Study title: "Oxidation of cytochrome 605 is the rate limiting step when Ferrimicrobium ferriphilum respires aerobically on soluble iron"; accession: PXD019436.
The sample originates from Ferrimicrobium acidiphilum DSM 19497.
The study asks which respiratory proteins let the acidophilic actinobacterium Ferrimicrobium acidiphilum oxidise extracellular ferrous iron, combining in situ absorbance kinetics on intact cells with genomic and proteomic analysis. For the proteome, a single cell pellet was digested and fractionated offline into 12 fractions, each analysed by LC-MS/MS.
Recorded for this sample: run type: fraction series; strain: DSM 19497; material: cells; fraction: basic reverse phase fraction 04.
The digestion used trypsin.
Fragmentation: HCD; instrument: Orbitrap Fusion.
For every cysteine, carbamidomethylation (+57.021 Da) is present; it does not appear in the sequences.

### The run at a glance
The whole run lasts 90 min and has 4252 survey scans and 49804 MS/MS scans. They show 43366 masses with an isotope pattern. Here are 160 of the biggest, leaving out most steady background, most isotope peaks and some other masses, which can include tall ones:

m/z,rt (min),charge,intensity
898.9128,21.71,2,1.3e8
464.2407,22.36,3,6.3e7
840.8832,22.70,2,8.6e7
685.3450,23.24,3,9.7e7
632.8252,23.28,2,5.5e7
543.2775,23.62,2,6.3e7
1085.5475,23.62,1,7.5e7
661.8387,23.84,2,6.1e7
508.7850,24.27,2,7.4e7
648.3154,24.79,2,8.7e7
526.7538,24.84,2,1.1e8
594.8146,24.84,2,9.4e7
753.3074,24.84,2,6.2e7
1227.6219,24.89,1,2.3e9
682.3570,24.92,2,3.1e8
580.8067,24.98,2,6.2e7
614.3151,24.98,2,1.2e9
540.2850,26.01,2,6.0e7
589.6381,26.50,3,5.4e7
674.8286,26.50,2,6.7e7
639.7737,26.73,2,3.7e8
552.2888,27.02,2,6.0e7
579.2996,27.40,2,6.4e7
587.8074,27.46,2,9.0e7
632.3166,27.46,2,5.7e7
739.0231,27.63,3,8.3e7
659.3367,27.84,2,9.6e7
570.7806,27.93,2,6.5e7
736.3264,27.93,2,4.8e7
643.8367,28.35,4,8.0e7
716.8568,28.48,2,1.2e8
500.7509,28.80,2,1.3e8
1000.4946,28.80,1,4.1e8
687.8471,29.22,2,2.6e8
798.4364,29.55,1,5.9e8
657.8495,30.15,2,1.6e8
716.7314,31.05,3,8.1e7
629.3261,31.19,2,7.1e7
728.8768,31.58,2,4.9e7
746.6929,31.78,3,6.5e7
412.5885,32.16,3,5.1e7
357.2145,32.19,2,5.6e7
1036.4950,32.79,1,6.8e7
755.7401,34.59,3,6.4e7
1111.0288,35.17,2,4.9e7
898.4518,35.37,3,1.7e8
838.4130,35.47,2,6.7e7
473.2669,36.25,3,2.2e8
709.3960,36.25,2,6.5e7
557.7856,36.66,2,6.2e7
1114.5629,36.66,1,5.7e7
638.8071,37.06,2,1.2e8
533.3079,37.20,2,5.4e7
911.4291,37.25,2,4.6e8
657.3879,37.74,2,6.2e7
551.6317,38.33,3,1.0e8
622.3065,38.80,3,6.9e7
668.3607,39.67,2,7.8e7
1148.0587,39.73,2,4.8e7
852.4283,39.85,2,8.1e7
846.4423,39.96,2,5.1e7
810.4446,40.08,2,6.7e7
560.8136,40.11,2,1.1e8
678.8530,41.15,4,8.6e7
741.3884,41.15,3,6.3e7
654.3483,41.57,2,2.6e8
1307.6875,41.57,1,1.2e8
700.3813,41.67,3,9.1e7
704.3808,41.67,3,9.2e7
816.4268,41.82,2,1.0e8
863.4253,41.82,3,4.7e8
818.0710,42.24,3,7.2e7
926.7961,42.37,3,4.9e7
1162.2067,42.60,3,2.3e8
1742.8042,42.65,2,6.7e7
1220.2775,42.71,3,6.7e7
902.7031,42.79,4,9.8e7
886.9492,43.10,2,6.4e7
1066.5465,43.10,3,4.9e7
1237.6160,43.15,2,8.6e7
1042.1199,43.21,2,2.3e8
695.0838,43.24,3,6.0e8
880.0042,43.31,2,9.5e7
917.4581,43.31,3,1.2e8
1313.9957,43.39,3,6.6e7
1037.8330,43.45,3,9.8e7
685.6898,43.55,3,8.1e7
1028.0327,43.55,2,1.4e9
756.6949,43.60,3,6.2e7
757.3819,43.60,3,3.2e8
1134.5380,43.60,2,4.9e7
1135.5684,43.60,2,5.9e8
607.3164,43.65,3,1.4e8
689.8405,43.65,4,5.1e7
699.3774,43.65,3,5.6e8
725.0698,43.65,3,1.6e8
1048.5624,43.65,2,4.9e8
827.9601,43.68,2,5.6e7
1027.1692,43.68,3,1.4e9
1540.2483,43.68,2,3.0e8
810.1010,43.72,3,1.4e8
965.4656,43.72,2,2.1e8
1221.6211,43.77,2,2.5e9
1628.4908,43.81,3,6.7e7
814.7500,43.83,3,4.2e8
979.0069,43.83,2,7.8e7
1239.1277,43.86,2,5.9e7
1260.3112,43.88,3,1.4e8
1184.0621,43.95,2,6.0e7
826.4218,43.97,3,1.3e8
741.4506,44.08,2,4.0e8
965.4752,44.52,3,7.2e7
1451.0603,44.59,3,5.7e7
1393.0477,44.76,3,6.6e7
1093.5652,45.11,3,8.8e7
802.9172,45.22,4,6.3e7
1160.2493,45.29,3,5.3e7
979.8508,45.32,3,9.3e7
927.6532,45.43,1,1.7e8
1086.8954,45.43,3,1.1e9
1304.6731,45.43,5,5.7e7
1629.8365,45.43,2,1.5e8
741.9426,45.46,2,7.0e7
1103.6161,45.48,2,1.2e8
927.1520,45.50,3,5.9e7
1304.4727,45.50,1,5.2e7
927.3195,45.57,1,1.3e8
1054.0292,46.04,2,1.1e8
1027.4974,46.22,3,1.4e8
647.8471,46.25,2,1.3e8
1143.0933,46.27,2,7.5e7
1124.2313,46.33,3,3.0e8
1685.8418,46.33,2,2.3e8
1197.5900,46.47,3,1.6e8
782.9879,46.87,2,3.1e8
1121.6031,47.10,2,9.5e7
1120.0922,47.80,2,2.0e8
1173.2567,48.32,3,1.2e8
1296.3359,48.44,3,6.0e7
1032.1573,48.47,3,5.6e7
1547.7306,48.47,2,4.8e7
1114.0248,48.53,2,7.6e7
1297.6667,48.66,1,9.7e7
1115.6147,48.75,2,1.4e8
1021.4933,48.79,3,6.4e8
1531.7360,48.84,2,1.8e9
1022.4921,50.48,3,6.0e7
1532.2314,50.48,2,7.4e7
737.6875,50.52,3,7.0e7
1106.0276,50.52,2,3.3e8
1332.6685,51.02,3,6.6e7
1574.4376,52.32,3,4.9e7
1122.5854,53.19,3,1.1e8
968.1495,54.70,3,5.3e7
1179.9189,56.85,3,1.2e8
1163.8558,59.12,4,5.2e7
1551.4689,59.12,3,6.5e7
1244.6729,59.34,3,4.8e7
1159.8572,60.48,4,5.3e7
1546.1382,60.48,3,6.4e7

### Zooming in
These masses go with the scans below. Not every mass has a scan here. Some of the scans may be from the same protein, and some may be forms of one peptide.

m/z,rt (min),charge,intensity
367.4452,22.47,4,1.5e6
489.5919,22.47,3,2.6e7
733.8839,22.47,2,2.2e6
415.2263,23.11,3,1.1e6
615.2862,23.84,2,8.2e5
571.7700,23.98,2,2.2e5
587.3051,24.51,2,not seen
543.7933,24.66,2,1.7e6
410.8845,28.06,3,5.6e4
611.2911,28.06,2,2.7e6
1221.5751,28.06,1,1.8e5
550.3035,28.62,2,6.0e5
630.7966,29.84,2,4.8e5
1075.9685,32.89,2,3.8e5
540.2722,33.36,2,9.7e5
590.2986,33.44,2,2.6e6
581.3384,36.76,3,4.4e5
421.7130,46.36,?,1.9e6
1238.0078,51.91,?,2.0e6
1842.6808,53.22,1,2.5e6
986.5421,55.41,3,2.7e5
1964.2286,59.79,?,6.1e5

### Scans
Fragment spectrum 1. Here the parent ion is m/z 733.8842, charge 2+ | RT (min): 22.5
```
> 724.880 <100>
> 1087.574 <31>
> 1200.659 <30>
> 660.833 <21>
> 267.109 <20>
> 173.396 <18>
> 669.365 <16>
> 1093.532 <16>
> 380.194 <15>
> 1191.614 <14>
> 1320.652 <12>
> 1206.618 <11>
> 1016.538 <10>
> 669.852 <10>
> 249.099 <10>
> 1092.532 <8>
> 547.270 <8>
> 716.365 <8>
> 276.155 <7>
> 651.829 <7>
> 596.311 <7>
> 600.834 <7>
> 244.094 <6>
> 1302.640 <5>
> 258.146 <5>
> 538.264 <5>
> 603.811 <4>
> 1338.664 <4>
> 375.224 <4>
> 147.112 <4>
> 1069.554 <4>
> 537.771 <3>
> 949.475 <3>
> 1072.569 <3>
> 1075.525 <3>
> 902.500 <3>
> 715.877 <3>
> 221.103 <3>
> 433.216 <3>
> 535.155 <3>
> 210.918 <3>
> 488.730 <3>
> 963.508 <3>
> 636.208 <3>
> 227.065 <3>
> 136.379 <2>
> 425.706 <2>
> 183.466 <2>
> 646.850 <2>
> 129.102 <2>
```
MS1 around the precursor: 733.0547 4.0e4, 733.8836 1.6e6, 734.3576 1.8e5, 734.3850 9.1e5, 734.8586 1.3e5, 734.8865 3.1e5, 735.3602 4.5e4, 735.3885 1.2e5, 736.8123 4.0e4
Best candidate: EHIANLREEVEK 0.99
Source protein: AAA ATPase forming ring-shaped complexes (mpa, A0A0D8FXC0)
Fragment matches: 724.880 is precursor-H2O++; 1087.574 is y9; 1200.659 is y10; 660.833 is b11++; 267.109 is b2; 669.365 is y11++; 380.194 is b3; 1191.614 is b10; 1320.652 is b11; 1016.538 is y8; 249.099 is b2-H2O; 1092.532 is b9; 547.270 is b5-H2O; 276.155 is y2; 651.829 is b11-H2O++; 596.311 is b10++; 600.834 is y10++; 1302.640 is b11-H2O; 258.146 is y2-H2O; 538.264 is b9-NH3++; 375.224 is y3; 147.112 is y1; 1069.554 is y9-H2O; 537.771 is b9-H2O++; 1075.525 is b9-NH3; 902.500 is y7; 433.216 is b4-H2O; 963.508 is b8; 129.102 is y1-H2O

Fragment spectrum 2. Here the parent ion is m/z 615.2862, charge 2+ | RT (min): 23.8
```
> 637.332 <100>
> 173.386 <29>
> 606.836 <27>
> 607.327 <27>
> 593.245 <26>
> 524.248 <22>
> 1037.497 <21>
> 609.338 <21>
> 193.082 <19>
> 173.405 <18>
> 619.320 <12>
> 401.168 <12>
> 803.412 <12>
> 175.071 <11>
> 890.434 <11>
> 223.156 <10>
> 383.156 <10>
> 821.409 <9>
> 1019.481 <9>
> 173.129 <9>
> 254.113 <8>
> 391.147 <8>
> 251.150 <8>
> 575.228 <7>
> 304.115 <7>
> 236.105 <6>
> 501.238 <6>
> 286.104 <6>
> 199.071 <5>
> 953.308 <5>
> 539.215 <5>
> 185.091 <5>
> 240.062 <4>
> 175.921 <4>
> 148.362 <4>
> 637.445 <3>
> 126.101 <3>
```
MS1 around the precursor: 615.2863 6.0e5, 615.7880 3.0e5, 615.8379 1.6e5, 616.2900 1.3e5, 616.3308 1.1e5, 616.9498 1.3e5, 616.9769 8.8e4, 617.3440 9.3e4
Best candidate: HITDGLPSSESS 0.90
Source protein: Uncharacterized protein (FEAC_19770, A0A0D8FVH6)
Fragment matches: 637.332 is b6; 593.245 is y6; 524.248 is b5; 1037.497 is b10; 609.338 is a6; 193.082 is y2; 619.320 is b6-H2O; 401.168 is internal-PSSE; 803.412 is b8-H2O; 175.071 is y2-H2O; 890.434 is b9-H2O; 223.156 is a2; 821.409 is b8; 1019.481 is b10-H2O; 391.147 is y4-H2O; 251.150 is b2; 575.228 is y6-H2O; 304.115 is y3-H2O; 185.091 is internal-PS

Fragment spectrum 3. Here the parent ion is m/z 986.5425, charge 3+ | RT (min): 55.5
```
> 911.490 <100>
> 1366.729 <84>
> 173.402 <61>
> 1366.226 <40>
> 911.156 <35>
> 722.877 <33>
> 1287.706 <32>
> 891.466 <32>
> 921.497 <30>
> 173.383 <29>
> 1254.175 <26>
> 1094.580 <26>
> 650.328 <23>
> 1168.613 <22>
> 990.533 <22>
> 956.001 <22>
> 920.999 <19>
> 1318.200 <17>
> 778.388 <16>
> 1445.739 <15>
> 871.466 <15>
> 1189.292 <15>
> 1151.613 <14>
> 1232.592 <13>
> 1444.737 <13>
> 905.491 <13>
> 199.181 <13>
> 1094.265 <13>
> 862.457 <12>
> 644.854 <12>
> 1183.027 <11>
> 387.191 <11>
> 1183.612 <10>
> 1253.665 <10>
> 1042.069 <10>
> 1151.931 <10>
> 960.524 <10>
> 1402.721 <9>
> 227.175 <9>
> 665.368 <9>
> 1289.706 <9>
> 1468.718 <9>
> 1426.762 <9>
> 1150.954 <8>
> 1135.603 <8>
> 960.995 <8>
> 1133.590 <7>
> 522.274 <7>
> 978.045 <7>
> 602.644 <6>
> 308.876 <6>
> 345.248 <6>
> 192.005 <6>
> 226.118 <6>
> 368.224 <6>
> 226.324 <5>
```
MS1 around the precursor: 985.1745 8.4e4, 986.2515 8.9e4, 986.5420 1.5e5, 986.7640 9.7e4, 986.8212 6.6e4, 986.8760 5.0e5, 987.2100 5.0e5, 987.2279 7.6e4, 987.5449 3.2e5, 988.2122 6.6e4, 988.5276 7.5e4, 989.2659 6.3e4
Best candidate: ILPGAGIAAVIAHLEQ[Deamidated]DPSLVIQGAEAFR 0.80; anything else 0.20
Source protein: DUF885 domain-containing protein (FEAC_05090, A0A0D8FX93), if the peptide is right
Fragment matches: 911.490 is y27+++ isotope; 1366.729 is y27++ isotope; 1366.226 is y27++; 911.156 is y27+++; 1287.706 is y12; 891.466 is y8; 1254.175 is y24++ isotope; 650.328 is y6; 1168.613 is y22++; 990.533 is y9; 778.388 is y7; 199.181 is a2; 1253.665 is y24++; 1402.721 is y13; 227.175 is b2; 522.274 is y4; 226.118 is internal-PGA

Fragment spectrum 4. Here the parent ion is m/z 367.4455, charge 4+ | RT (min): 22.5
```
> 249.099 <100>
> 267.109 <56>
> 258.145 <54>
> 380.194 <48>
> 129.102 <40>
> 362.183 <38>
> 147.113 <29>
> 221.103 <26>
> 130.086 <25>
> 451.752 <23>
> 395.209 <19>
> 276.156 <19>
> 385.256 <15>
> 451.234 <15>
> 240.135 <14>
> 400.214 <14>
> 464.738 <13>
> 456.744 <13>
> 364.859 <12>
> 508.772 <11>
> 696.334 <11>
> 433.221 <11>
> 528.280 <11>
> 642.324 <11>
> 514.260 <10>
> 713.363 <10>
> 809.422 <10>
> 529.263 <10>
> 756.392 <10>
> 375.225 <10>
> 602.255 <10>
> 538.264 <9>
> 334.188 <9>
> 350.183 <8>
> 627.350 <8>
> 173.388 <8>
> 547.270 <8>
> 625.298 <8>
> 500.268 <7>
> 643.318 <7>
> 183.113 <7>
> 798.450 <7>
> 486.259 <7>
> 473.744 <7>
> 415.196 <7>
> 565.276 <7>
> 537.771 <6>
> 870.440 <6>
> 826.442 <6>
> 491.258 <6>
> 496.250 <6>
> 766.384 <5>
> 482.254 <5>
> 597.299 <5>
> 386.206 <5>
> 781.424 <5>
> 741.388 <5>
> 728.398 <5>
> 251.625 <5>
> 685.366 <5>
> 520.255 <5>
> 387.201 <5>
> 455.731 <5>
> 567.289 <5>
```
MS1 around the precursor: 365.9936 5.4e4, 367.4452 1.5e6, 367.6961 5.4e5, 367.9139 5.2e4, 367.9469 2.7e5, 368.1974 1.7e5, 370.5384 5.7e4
Same neutral mass as scan 1, in a different charge state and at about the same time. Shared peaks include scan 1's b2, b3, y1, y2 and y3.
Best candidate: EHIANLREEVEK 0.99
Source protein: AAA ATPase forming ring-shaped complexes (mpa, A0A0D8FXC0)
Fragment matches: 249.099 is b2-H2O; 267.109 is b2; 258.145 is y2-H2O; 380.194 is b3; 129.102 is y1-H2O; 362.183 is b3-H2O; 147.113 is y1; 130.086 is y1-NH3; 451.752 is y7++; 395.209 is y6++; 276.156 is y2; 451.234 is b4; 508.772 is y8++; 433.221 is b4-H2O; 528.280 is internal-LREE; 514.260 is internal-REEV; 375.225 is y3; 538.264 is b9-NH3++; 547.270 is b5-H2O; 486.259 is y4-H2O; 473.744 is b8-NH3++; 415.196 is internal-REE; 565.276 is b5; 537.771 is b9-H2O++; 482.254 is b8++; 386.206 is y6-H2O++

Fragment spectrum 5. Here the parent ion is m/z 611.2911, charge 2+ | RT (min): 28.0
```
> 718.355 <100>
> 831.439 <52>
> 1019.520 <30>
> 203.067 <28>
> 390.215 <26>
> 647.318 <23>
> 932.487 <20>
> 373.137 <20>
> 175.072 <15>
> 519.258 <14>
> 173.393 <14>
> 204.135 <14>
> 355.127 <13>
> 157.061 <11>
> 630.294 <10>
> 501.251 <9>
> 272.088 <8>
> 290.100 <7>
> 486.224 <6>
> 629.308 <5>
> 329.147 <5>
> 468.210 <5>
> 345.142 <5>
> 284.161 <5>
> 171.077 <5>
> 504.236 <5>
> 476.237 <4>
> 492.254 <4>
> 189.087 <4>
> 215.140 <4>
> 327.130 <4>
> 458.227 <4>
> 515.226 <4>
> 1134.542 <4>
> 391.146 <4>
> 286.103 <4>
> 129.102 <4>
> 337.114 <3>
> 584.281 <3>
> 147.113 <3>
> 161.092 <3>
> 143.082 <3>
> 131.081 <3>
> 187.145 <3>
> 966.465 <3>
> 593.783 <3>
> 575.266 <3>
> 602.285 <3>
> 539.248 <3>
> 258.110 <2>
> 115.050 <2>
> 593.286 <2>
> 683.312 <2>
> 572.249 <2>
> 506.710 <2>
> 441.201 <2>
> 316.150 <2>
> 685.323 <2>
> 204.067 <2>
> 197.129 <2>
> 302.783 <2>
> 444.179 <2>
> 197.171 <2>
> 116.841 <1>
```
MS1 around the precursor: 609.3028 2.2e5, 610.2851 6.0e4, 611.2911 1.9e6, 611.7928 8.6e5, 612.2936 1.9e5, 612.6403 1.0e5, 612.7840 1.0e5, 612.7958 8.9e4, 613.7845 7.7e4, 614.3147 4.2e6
Best candidate: SDSTLAQEWGK 0.99
Source protein: Uncharacterized protein (FEAC_19770, A0A0D8FVH6)
Fragment matches: 718.355 is y6; 831.439 is y7; 1019.520 is y9; 203.067 is b2; 390.215 is y3; 647.318 is y5; 932.487 is y8; 373.137 is b4-H2O; 175.072 is a2; 519.258 is y4; 204.135 is y2; 630.294 is y5-NH3; 501.251 is y4-H2O; 272.088 is b3-H2O; 290.100 is b3; 486.224 is b5-H2O; 629.308 is y5-H2O; 329.147 is internal-AQE; 171.077 is internal-ST-H2O; 504.236 is b5; 476.237 is a5; 189.087 is internal-ST; 215.140 is internal-TL; 515.226 is internal-AQEW; 1134.542 is y10; 391.146 is b4; 129.102 is y1-H2O; 147.113 is y1; 161.092 is internal-ST-CO; 187.145 is internal-TL-CO; 575.266 is b6; 602.285 is precursor-H2O++; 258.110 is internal-QE; 685.323 is b7-H2O; 197.129 is internal-TL-H2O

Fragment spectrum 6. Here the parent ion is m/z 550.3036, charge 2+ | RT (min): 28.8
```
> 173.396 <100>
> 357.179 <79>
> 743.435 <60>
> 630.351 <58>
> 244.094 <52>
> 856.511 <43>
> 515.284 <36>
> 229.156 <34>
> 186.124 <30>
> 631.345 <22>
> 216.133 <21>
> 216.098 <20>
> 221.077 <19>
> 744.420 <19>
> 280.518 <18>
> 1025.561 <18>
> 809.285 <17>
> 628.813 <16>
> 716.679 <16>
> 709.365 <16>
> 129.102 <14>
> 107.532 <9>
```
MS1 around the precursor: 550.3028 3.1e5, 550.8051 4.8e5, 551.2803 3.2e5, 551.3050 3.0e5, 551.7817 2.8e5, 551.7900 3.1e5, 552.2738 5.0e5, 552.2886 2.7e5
Best candidate: NELIGESKPL 0.85; anything else 0.15
Source protein: Uncharacterized protein (FEAC_19770, A0A0D8FVH6)
Fragment matches: 357.179 is b3; 743.435 is y7; 630.351 is y6; 244.094 is b2; 856.511 is y8; 229.156 is y2; 216.133 is internal-SK; 216.098 is a2

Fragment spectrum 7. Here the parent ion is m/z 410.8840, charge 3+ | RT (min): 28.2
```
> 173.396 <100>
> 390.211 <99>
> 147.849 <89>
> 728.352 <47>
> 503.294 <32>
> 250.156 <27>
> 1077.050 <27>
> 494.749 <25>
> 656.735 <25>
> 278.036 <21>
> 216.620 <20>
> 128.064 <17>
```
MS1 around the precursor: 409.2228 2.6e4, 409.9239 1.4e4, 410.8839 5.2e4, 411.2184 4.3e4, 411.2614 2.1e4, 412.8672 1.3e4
Best candidate: WHYIGAIQSR 0.60; anything else 0.40
Source protein: Alanine racemase N-terminal domain-containing protein (FEAC_15670, A0A0D8FTM9), if the peptide is right
Fragment matches: 390.211 is y3; 728.352 is b6; 503.294 is y4

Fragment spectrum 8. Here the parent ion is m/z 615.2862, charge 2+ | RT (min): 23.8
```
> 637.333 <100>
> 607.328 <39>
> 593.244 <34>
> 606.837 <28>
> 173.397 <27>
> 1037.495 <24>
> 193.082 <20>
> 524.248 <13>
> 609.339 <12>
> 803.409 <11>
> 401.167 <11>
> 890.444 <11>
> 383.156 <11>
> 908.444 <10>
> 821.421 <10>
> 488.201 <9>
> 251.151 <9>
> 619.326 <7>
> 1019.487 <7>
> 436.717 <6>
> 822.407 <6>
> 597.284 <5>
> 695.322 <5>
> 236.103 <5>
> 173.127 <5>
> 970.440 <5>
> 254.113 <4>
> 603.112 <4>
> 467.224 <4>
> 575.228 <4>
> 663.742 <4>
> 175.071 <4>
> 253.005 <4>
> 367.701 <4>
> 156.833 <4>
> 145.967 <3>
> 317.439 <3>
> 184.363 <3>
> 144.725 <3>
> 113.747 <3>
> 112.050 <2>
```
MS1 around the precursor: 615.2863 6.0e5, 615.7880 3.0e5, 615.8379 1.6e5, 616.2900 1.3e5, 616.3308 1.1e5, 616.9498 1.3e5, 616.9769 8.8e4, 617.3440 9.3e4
Same precursor as scan 2 and at about the same time. Recurring here: scan 2's b2, b5, b6, b8, b10, y2 and y6.
Best candidate: HITDGLPSSESS 0.99
Source protein: Uncharacterized protein (FEAC_19770, A0A0D8FVH6)
Fragment matches: 637.333 is b6; 593.244 is y6; 1037.495 is b10; 193.082 is y2; 524.248 is b5; 609.339 is a6; 803.409 is b8-H2O; 401.167 is internal-PSSE; 890.444 is b9-H2O; 908.444 is b9; 821.421 is b8; 488.201 is internal-PSSES; 251.151 is b2; 619.326 is b6-H2O; 1019.487 is b10-H2O; 467.224 is b4; 575.228 is y6-H2O; 175.071 is y2-H2O; 367.701 is b7++

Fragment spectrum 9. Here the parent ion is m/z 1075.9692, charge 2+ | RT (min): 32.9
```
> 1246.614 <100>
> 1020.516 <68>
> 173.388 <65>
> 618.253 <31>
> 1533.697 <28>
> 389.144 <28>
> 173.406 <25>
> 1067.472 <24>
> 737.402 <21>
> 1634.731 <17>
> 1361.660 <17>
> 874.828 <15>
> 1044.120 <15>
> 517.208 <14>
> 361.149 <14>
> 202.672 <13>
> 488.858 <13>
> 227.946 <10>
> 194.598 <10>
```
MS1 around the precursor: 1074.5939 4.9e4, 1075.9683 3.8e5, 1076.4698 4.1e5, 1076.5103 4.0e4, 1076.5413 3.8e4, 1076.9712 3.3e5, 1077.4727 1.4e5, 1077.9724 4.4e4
Best candidate: AN[Ammonia-loss]GYQTGDDPEPGEWKEFK 0.35; anything else 0.65
Source protein: Uncharacterized protein (FEAC_19770, A0A0D8FVH6), if the peptide is right
Fragment matches: 1246.614 is y10; 1020.516 is y8; 618.253 is b6; 1533.697 is y13; 389.144 is b4; 1067.472 is precursor-NH3++; 737.402 is y5; 1634.731 is y14; 1361.660 is y11; 517.208 is b5; 361.149 is a4

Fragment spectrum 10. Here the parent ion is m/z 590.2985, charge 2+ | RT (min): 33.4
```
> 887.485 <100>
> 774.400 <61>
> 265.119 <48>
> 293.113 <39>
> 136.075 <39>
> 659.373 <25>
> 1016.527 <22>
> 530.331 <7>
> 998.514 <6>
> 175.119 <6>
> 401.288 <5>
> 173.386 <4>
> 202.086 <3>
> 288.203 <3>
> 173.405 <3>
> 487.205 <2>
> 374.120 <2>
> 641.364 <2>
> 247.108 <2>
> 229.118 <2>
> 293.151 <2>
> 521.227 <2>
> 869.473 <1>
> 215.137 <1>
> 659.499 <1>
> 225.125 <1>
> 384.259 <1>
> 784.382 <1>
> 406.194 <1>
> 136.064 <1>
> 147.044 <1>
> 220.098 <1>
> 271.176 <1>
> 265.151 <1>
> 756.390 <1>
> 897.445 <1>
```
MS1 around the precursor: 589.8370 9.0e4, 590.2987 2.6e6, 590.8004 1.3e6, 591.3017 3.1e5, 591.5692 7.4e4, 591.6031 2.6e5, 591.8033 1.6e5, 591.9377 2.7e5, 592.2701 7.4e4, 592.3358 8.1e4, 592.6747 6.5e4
Best candidate: YEIDEEILR 0.99
Source protein: tRNA pseudouridine synthase B (truB, A0A0D8FVW6)
Fragment matches: 887.485 is y7; 774.400 is y6; 265.119 is a2; 293.113 is b2; 136.075 is imm Y; 659.373 is y5; 1016.527 is y8; 530.331 is y4; 998.514 is y8-H2O; 175.119 is y1; 401.288 is y3; 288.203 is y2; 487.205 is internal-EIDE; 374.120 is internal-DEE; 641.364 is y5-H2O; 229.118 is internal-ID; 521.227 is b4; 869.473 is y7-H2O; 384.259 is y3-NH3; 406.194 is b3; 271.176 is y2-NH3; 756.390 is y6-H2O

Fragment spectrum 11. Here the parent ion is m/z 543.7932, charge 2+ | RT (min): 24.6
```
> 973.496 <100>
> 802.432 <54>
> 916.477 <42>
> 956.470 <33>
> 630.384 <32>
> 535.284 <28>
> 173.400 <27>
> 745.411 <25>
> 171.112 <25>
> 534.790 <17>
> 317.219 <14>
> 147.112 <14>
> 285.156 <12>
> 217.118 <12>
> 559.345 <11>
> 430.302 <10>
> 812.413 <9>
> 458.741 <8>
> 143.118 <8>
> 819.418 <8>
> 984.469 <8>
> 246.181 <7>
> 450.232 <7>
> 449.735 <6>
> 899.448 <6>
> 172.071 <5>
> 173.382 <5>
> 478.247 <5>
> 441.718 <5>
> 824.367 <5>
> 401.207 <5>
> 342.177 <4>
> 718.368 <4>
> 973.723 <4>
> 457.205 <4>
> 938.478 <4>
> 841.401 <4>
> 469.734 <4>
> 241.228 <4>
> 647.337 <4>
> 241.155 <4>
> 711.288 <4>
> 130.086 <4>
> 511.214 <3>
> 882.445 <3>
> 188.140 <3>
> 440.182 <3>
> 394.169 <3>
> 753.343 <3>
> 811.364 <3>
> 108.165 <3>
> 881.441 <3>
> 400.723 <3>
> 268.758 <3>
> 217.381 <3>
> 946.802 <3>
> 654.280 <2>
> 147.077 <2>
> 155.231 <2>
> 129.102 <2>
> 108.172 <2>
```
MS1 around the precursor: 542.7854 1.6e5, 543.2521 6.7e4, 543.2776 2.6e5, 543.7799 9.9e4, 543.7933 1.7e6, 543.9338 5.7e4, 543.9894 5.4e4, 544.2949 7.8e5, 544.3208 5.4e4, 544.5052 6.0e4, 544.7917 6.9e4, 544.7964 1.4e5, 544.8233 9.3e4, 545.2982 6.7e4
Best candidate: LGNGDAELAVK 0.99
Source protein: AAA ATPase forming ring-shaped complexes (mpa, A0A0D8FXC0)
Fragment matches: 973.496 is y10; 802.432 is y8; 916.477 is y9; 956.470 is y10-NH3; 630.384 is y6; 535.284 is precursor-NH3++; 745.411 is y7; 171.112 is b2; 534.790 is precursor-H2O++; 317.219 is y3; 147.112 is y1; 285.156 is b3; 559.345 is y5; 430.302 is y4; 458.741 is y9++; 143.118 is a2; 246.181 is y2; 450.232 is y9-NH3++; 449.735 is y9-H2O++; 899.448 is y9-NH3; 172.071 is internal-GN; 478.247 is y10-H2O++; 342.177 is b4; 457.205 is b5; 841.401 is b9; 130.086 is y1-NH3; 511.214 is b6-NH3; 440.182 is b5-NH3; 753.343 is b8-NH3; 129.102 is y1-H2O

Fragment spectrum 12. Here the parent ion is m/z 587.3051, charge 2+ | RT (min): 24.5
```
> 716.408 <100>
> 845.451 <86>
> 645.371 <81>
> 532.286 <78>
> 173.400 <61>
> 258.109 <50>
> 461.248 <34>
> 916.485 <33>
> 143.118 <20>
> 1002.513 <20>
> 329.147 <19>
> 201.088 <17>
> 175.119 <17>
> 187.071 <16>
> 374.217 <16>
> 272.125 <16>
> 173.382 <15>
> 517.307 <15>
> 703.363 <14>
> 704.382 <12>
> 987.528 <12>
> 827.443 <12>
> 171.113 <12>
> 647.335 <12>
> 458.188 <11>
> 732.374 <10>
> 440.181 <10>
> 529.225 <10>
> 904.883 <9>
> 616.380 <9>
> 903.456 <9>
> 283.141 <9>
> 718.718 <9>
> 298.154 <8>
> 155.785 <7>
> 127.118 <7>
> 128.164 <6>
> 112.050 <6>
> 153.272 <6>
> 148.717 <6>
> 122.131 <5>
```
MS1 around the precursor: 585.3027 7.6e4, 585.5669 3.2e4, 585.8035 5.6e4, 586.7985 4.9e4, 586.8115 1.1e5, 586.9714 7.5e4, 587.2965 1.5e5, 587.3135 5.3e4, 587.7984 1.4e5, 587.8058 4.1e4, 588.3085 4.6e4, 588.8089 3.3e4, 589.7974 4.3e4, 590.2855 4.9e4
Best candidate: GEADRLM[Oxidation]PLR 0.85; anything else 0.15
Source protein: tRNA pseudouridine synthase B (truB, A0A0D8FVW6)
Fragment matches: 645.371 is y5; 532.286 is y4; 258.109 is b3; 916.485 is y7; 175.119 is y1; 187.071 is b2; 987.528 is y8; 529.225 is b5

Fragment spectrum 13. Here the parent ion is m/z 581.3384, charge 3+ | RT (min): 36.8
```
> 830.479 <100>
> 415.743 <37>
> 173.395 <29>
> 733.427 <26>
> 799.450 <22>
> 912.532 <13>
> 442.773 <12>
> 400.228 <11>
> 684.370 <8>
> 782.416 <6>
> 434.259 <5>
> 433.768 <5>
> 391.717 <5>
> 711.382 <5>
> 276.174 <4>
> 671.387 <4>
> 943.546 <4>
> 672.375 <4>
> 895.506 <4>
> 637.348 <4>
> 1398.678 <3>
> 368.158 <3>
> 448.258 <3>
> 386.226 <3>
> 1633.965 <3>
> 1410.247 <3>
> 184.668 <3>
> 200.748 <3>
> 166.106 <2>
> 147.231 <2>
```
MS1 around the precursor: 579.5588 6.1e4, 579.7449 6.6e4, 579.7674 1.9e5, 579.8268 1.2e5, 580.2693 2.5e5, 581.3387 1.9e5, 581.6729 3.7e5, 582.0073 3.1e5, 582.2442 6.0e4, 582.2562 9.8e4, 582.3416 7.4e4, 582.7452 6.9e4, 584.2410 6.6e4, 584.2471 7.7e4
Best candidate: FKGPIQQLPPAFSALK 0.90
Source protein: tRNA pseudouridine synthase B (truB, A0A0D8FVW6)
Fragment matches: 830.479 is y8; 415.743 is y8++; 733.427 is y7; 799.450 is b7; 912.532 is b8; 400.228 is b7++; 782.416 is b7-NH3; 391.717 is b7-NH3++; 276.174 is b2; 671.387 is b6; 895.506 is b8-NH3; 448.258 is b8-NH3++

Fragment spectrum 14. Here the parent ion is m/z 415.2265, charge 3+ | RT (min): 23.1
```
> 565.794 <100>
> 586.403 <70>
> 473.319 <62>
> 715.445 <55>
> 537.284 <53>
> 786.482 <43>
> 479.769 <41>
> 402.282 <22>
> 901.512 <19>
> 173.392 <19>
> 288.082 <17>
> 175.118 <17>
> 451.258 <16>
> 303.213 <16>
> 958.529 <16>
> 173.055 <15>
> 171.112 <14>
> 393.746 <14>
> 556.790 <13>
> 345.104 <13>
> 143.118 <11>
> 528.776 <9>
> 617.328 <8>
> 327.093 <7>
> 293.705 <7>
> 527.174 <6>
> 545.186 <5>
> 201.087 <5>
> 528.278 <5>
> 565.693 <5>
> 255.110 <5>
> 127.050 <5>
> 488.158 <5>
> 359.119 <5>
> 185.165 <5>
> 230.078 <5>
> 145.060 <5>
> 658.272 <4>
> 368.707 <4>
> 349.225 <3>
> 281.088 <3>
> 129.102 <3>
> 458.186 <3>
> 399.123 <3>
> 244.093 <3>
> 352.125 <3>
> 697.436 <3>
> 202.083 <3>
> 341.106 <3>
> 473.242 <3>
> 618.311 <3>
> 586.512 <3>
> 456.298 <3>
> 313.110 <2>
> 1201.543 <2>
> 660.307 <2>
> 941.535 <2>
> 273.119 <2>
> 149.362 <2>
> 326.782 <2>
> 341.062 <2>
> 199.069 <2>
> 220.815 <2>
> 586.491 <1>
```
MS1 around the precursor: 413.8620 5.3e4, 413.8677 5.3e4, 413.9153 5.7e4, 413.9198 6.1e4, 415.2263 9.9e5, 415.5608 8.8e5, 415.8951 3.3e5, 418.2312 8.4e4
Best candidate: LGN[Deamidated]GDAELAVKR 0.99
Source protein: AAA ATPase forming ring-shaped complexes (mpa, A0A0D8FXC0)
Fragment matches: 565.794 is y11++; 586.403 is y5; 473.319 is y4; 715.445 is y6; 537.284 is y10++; 786.482 is y7; 479.769 is y9++; 402.282 is y3; 901.512 is y8; 288.082 is internal-N[Deamidated]GD; 175.118 is y1; 451.258 is y8++; 303.213 is y2; 958.529 is y9; 173.055 is internal-GN[Deamidated]; 171.112 is b2; 393.746 is y7++; 556.790 is y11-H2O++; 345.104 is internal-GN[Deamidated]GD; 143.118 is a2; 528.776 is y10-NH3++; 293.705 is y5++; 201.087 is internal-AE; 528.278 is y10-H2O++; 359.119 is internal-N[Deamidated]GDA; 230.078 is internal-GN[Deamidated]G; 145.060 is internal-GN[Deamidated]-CO; 658.272 is b7; 349.225 is y6-H2O++; 458.186 is b5; 244.093 is internal-GDA; 697.436 is y6-H2O; 456.298 is y4-NH3

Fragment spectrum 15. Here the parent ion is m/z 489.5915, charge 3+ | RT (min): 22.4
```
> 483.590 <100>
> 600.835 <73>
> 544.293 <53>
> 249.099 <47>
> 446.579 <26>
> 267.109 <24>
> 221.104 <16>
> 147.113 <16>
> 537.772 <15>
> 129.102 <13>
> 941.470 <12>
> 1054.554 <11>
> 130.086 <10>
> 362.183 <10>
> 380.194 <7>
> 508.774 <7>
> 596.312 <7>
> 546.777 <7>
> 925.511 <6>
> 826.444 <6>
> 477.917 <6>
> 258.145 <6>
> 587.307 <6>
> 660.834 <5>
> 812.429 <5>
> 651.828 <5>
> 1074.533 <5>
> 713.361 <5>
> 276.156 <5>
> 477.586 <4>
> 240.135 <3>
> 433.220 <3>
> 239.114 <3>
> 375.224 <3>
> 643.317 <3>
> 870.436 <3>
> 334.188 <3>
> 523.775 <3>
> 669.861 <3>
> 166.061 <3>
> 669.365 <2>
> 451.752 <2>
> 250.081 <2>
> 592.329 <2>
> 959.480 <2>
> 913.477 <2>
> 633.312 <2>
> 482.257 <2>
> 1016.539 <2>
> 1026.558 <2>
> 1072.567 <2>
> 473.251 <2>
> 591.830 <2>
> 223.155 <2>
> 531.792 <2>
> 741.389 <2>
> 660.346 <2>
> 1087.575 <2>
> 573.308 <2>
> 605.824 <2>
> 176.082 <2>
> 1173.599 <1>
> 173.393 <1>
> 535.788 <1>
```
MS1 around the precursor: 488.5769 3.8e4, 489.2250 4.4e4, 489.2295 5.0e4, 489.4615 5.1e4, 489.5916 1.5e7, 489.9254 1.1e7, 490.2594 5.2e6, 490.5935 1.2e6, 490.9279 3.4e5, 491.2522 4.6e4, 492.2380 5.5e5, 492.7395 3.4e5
Same neutral mass as scan 4, in a different charge state and at about the same time. Recurring here: scan 4's b2, b3, b8++, y1, y2, y3, y7++ and y8++.
Best candidate: EHIANLREEVEK 0.99
Source protein: AAA ATPase forming ring-shaped complexes (mpa, A0A0D8FXC0)
Fragment matches: 483.590 is precursor-H2O+++; 600.835 is y10++; 544.293 is y9++; 249.099 is b2-H2O; 446.579 is y11+++; 267.109 is b2; 147.113 is y1; 537.772 is b9-H2O++; 129.102 is y1-H2O; 130.086 is y1-NH3; 362.183 is b3-H2O; 380.194 is b3; 508.774 is y8++; 596.312 is b10++; 546.777 is b9++; 258.145 is y2-H2O; 587.307 is b10-H2O++; 660.834 is b11++; 651.828 is b11-H2O++; 1074.533 is b9-H2O; 276.156 is y2; 433.220 is b4-H2O; 239.114 is a2; 375.224 is y3; 669.861 is y11++ isotope; 669.365 is y11++; 451.752 is y7++; 592.329 is y10-H2O++ isotope; 633.312 is y5; 482.257 is b8++; 1016.539 is y8; 473.251 is b8-H2O++; 591.830 is y10-H2O++; 660.346 is b6-H2O; 1087.575 is y9; 1173.599 is b10-H2O

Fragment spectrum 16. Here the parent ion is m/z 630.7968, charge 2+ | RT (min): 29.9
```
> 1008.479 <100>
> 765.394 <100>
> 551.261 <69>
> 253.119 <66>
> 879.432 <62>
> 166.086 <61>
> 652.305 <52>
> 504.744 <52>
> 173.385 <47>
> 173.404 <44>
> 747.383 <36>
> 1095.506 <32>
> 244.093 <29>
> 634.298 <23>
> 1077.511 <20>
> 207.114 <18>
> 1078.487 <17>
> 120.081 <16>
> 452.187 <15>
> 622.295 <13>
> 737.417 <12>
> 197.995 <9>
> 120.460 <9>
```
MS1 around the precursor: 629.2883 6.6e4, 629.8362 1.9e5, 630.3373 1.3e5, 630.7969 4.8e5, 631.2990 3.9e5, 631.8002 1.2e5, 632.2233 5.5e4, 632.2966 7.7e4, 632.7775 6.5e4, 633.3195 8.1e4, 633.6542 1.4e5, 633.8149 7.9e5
Best candidate: HGQEVTLNESF 0.99
Source protein: AAA ATPase forming ring-shaped complexes (mpa, A0A0D8FXC0)
Fragment matches: 1008.479 is b9; 765.394 is b7; 551.261 is b5; 253.119 is y2; 879.432 is b8; 166.086 is y1; 652.305 is b6; 504.744 is b9++; 747.383 is b7-H2O; 1095.506 is b10; 244.093 is internal-NE; 634.298 is b6-H2O; 1077.511 is b10-H2O; 1078.487 is b10-NH3; 120.081 is imm F; 452.187 is b4

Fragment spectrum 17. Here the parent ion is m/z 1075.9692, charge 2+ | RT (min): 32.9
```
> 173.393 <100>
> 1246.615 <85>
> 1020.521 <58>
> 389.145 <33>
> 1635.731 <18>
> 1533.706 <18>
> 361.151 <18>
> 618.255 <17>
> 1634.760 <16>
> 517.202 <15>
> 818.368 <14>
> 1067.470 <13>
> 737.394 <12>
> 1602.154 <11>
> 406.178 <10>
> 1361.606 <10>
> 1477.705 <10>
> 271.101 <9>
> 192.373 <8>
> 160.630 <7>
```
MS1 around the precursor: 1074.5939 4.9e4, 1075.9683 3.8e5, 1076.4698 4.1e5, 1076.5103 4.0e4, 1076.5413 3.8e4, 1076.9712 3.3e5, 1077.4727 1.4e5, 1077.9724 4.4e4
Best candidate: AN[Ammonia-loss]GYQTGDDPEPGEWKEFK 0.30; ANGYQ[Ammonia-loss]TGDDPEPGEWKEFK 0.05; anything else 0.65
Source protein: Uncharacterized protein (FEAC_19770, A0A0D8FVH6), if the peptide is right
Fragment matches, assuming the first: 1246.615 is y10; 1020.521 is y8; 389.145 is b4; 1533.706 is y13; 361.151 is a4; 618.255 is b6; 1634.760 is y14; 517.202 is b5; 1067.470 is precursor-NH3++; 737.394 is y5

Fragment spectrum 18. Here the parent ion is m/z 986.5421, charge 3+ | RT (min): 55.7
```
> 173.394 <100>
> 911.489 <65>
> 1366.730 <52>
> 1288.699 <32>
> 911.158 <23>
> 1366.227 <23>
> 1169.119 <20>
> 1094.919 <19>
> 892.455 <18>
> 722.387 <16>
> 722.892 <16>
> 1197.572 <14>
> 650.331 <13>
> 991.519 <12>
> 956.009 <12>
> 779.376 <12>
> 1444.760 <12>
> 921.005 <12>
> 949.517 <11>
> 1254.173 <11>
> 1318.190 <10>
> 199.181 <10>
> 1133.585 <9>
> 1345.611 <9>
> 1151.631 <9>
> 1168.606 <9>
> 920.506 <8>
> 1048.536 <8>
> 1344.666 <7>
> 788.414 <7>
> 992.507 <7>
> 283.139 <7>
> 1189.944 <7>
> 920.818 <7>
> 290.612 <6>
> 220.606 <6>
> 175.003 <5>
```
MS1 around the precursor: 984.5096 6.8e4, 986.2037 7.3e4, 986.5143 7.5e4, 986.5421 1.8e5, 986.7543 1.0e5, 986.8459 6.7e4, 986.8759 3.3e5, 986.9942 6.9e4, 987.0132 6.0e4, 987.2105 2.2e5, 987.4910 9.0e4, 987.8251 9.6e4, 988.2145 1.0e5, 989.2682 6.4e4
Best candidate: ILPGAGIAAVIAHLEQDPSLVIQ[Deamidated]GAEAFR 0.90
Source protein: DUF885 domain-containing protein (FEAC_05090, A0A0D8FX93)
Fragment matches: 911.489 is y27+++ isotope; 1366.730 is y27++ isotope; 1288.699 is y12; 911.158 is y27+++; 1366.227 is y27++; 892.455 is y8; 650.331 is y6; 991.519 is y9; 779.376 is y7; 199.181 is a2; 1168.606 is y22++; 283.139 is internal-PGAG

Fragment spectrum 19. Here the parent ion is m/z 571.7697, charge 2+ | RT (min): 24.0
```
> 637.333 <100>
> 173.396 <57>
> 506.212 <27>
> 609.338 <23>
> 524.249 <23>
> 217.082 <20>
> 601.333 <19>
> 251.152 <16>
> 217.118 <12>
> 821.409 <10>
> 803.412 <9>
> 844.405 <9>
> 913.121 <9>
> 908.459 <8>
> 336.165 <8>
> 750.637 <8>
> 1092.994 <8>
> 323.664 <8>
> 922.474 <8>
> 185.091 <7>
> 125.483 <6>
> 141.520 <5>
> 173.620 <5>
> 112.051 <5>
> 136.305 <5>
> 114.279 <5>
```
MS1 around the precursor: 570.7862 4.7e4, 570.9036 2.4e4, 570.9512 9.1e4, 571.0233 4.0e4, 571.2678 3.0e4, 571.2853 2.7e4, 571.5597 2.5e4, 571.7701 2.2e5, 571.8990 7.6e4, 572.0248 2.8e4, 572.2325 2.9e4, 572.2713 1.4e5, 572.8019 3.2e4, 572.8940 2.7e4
Compared with scan 2, this peptide measures about 87.03 Da lighter. The peaks in common include scan 2's b2, b5 and b6. Moved by the same mass: that scan's y6 to 506.212 (y5 here).
Best candidate: HITDGLPSSES 0.99
Source protein: Uncharacterized protein (FEAC_19770, A0A0D8FVH6)
Fragment matches: 637.333 is b6; 506.212 is y5; 609.338 is a6; 524.249 is b5; 217.082 is y2-H2O; 251.152 is b2; 803.412 is b8-H2O; 908.459 is b9; 185.091 is internal-PS

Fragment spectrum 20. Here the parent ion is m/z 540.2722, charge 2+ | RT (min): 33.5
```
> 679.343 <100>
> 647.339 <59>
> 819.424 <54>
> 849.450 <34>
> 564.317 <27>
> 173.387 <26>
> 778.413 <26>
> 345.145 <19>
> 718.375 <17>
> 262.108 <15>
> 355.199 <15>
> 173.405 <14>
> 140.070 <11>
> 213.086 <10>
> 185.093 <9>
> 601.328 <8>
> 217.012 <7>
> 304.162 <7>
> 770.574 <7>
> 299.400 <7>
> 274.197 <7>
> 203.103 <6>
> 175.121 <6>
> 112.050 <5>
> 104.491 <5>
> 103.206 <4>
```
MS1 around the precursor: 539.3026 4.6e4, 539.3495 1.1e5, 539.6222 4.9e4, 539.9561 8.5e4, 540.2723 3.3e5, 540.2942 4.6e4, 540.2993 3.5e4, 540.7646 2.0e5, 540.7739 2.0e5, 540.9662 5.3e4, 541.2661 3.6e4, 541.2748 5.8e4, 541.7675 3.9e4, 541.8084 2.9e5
Best candidate: ETAVDFLQ[Deamidated]R 0.99
Source protein: DUF885 domain-containing protein (FEAC_05090, A0A0D8FX93)
Fragment matches: 679.343 is y5; 849.450 is y7; 564.317 is y4; 778.413 is y6; 213.086 is b2-H2O; 304.162 is y2; 203.103 is a2; 175.121 is y1

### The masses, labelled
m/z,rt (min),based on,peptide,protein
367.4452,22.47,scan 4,EHIANLREEVEK,mpa
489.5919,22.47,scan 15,EHIANLREEVEK,mpa
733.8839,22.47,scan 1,EHIANLREEVEK,mpa
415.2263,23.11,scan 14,LGN[Deamidated]GDAELAVKR,mpa
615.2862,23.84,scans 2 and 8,HITDGLPSSESS,Uncharacterized protein (A0A0D8FVH6)
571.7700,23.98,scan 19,HITDGLPSSES,Uncharacterized protein (A0A0D8FVH6)
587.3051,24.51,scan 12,GEADRLM[Oxidation]PLR,truB
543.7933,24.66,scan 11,LGNGDAELAVK,mpa
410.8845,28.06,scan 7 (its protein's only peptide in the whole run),WHYIGAIQSR (uncertain),"Alanine racemase N-terminal domain-containing protein (A0A0D8FTM9), if the peptide is right (rests on one peptide)"
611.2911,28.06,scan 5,SDSTLAQEWGK,Uncharacterized protein (A0A0D8FVH6)
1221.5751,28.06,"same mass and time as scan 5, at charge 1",SDSTLAQEWGK,Uncharacterized protein (A0A0D8FVH6)
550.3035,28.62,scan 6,NELIGESKPL,Uncharacterized protein (A0A0D8FVH6)
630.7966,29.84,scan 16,HGQEVTLNESF,mpa
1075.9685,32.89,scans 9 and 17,AN[Ammonia-loss]GYQTGDDPEPGEWKEFK (only a guess),"Uncharacterized protein (A0A0D8FVH6), if the peptide is right"
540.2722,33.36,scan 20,ETAVDFLQ[Deamidated]R,DUF885 domain-containing protein (A0A0D8FX93)
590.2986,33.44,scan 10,YEIDEEILR,truB
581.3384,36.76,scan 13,FKGPIQQLPPAFSALK,truB
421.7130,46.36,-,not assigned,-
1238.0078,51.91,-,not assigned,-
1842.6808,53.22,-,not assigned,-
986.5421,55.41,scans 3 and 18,ILPGAGIAAVIAHLEQDPSLVIQ[Deamidated]GAEAFR,DUF885 domain-containing protein (A0A0D8FX93)
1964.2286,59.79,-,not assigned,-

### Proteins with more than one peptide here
- Scans 1, 4, 11, 14, 15 and 16: 4 peptides of AAA ATPase forming ring-shaped complexes (mpa, A0A0D8FXC0). These scans cover residues 74-85, 129-139 and 439-450 of its 582 residues.
- Scans 2, 5, 6, 8 and 19: 4 peptides of Uncharacterized protein (FEAC_19770, A0A0D8FVH6). These scans cover residues 59-68, 92-103 and 181-191 of its 304 residues. Scans 9 and 17 may belong here too.
- Scans 10, 12 and 13: 3 peptides of tRNA pseudouridine synthase B (truB, A0A0D8FVW6). These scans cover residues 110-125, 236-244 and 284-293 of its 301 residues.
- Scans 18 and 20: 2 peptides of DUF885 domain-containing protein (FEAC_05090, A0A0D8FX93). These scans cover residues 268-296 and 471-479 of its 557 residues. Scan 3 may belong here too.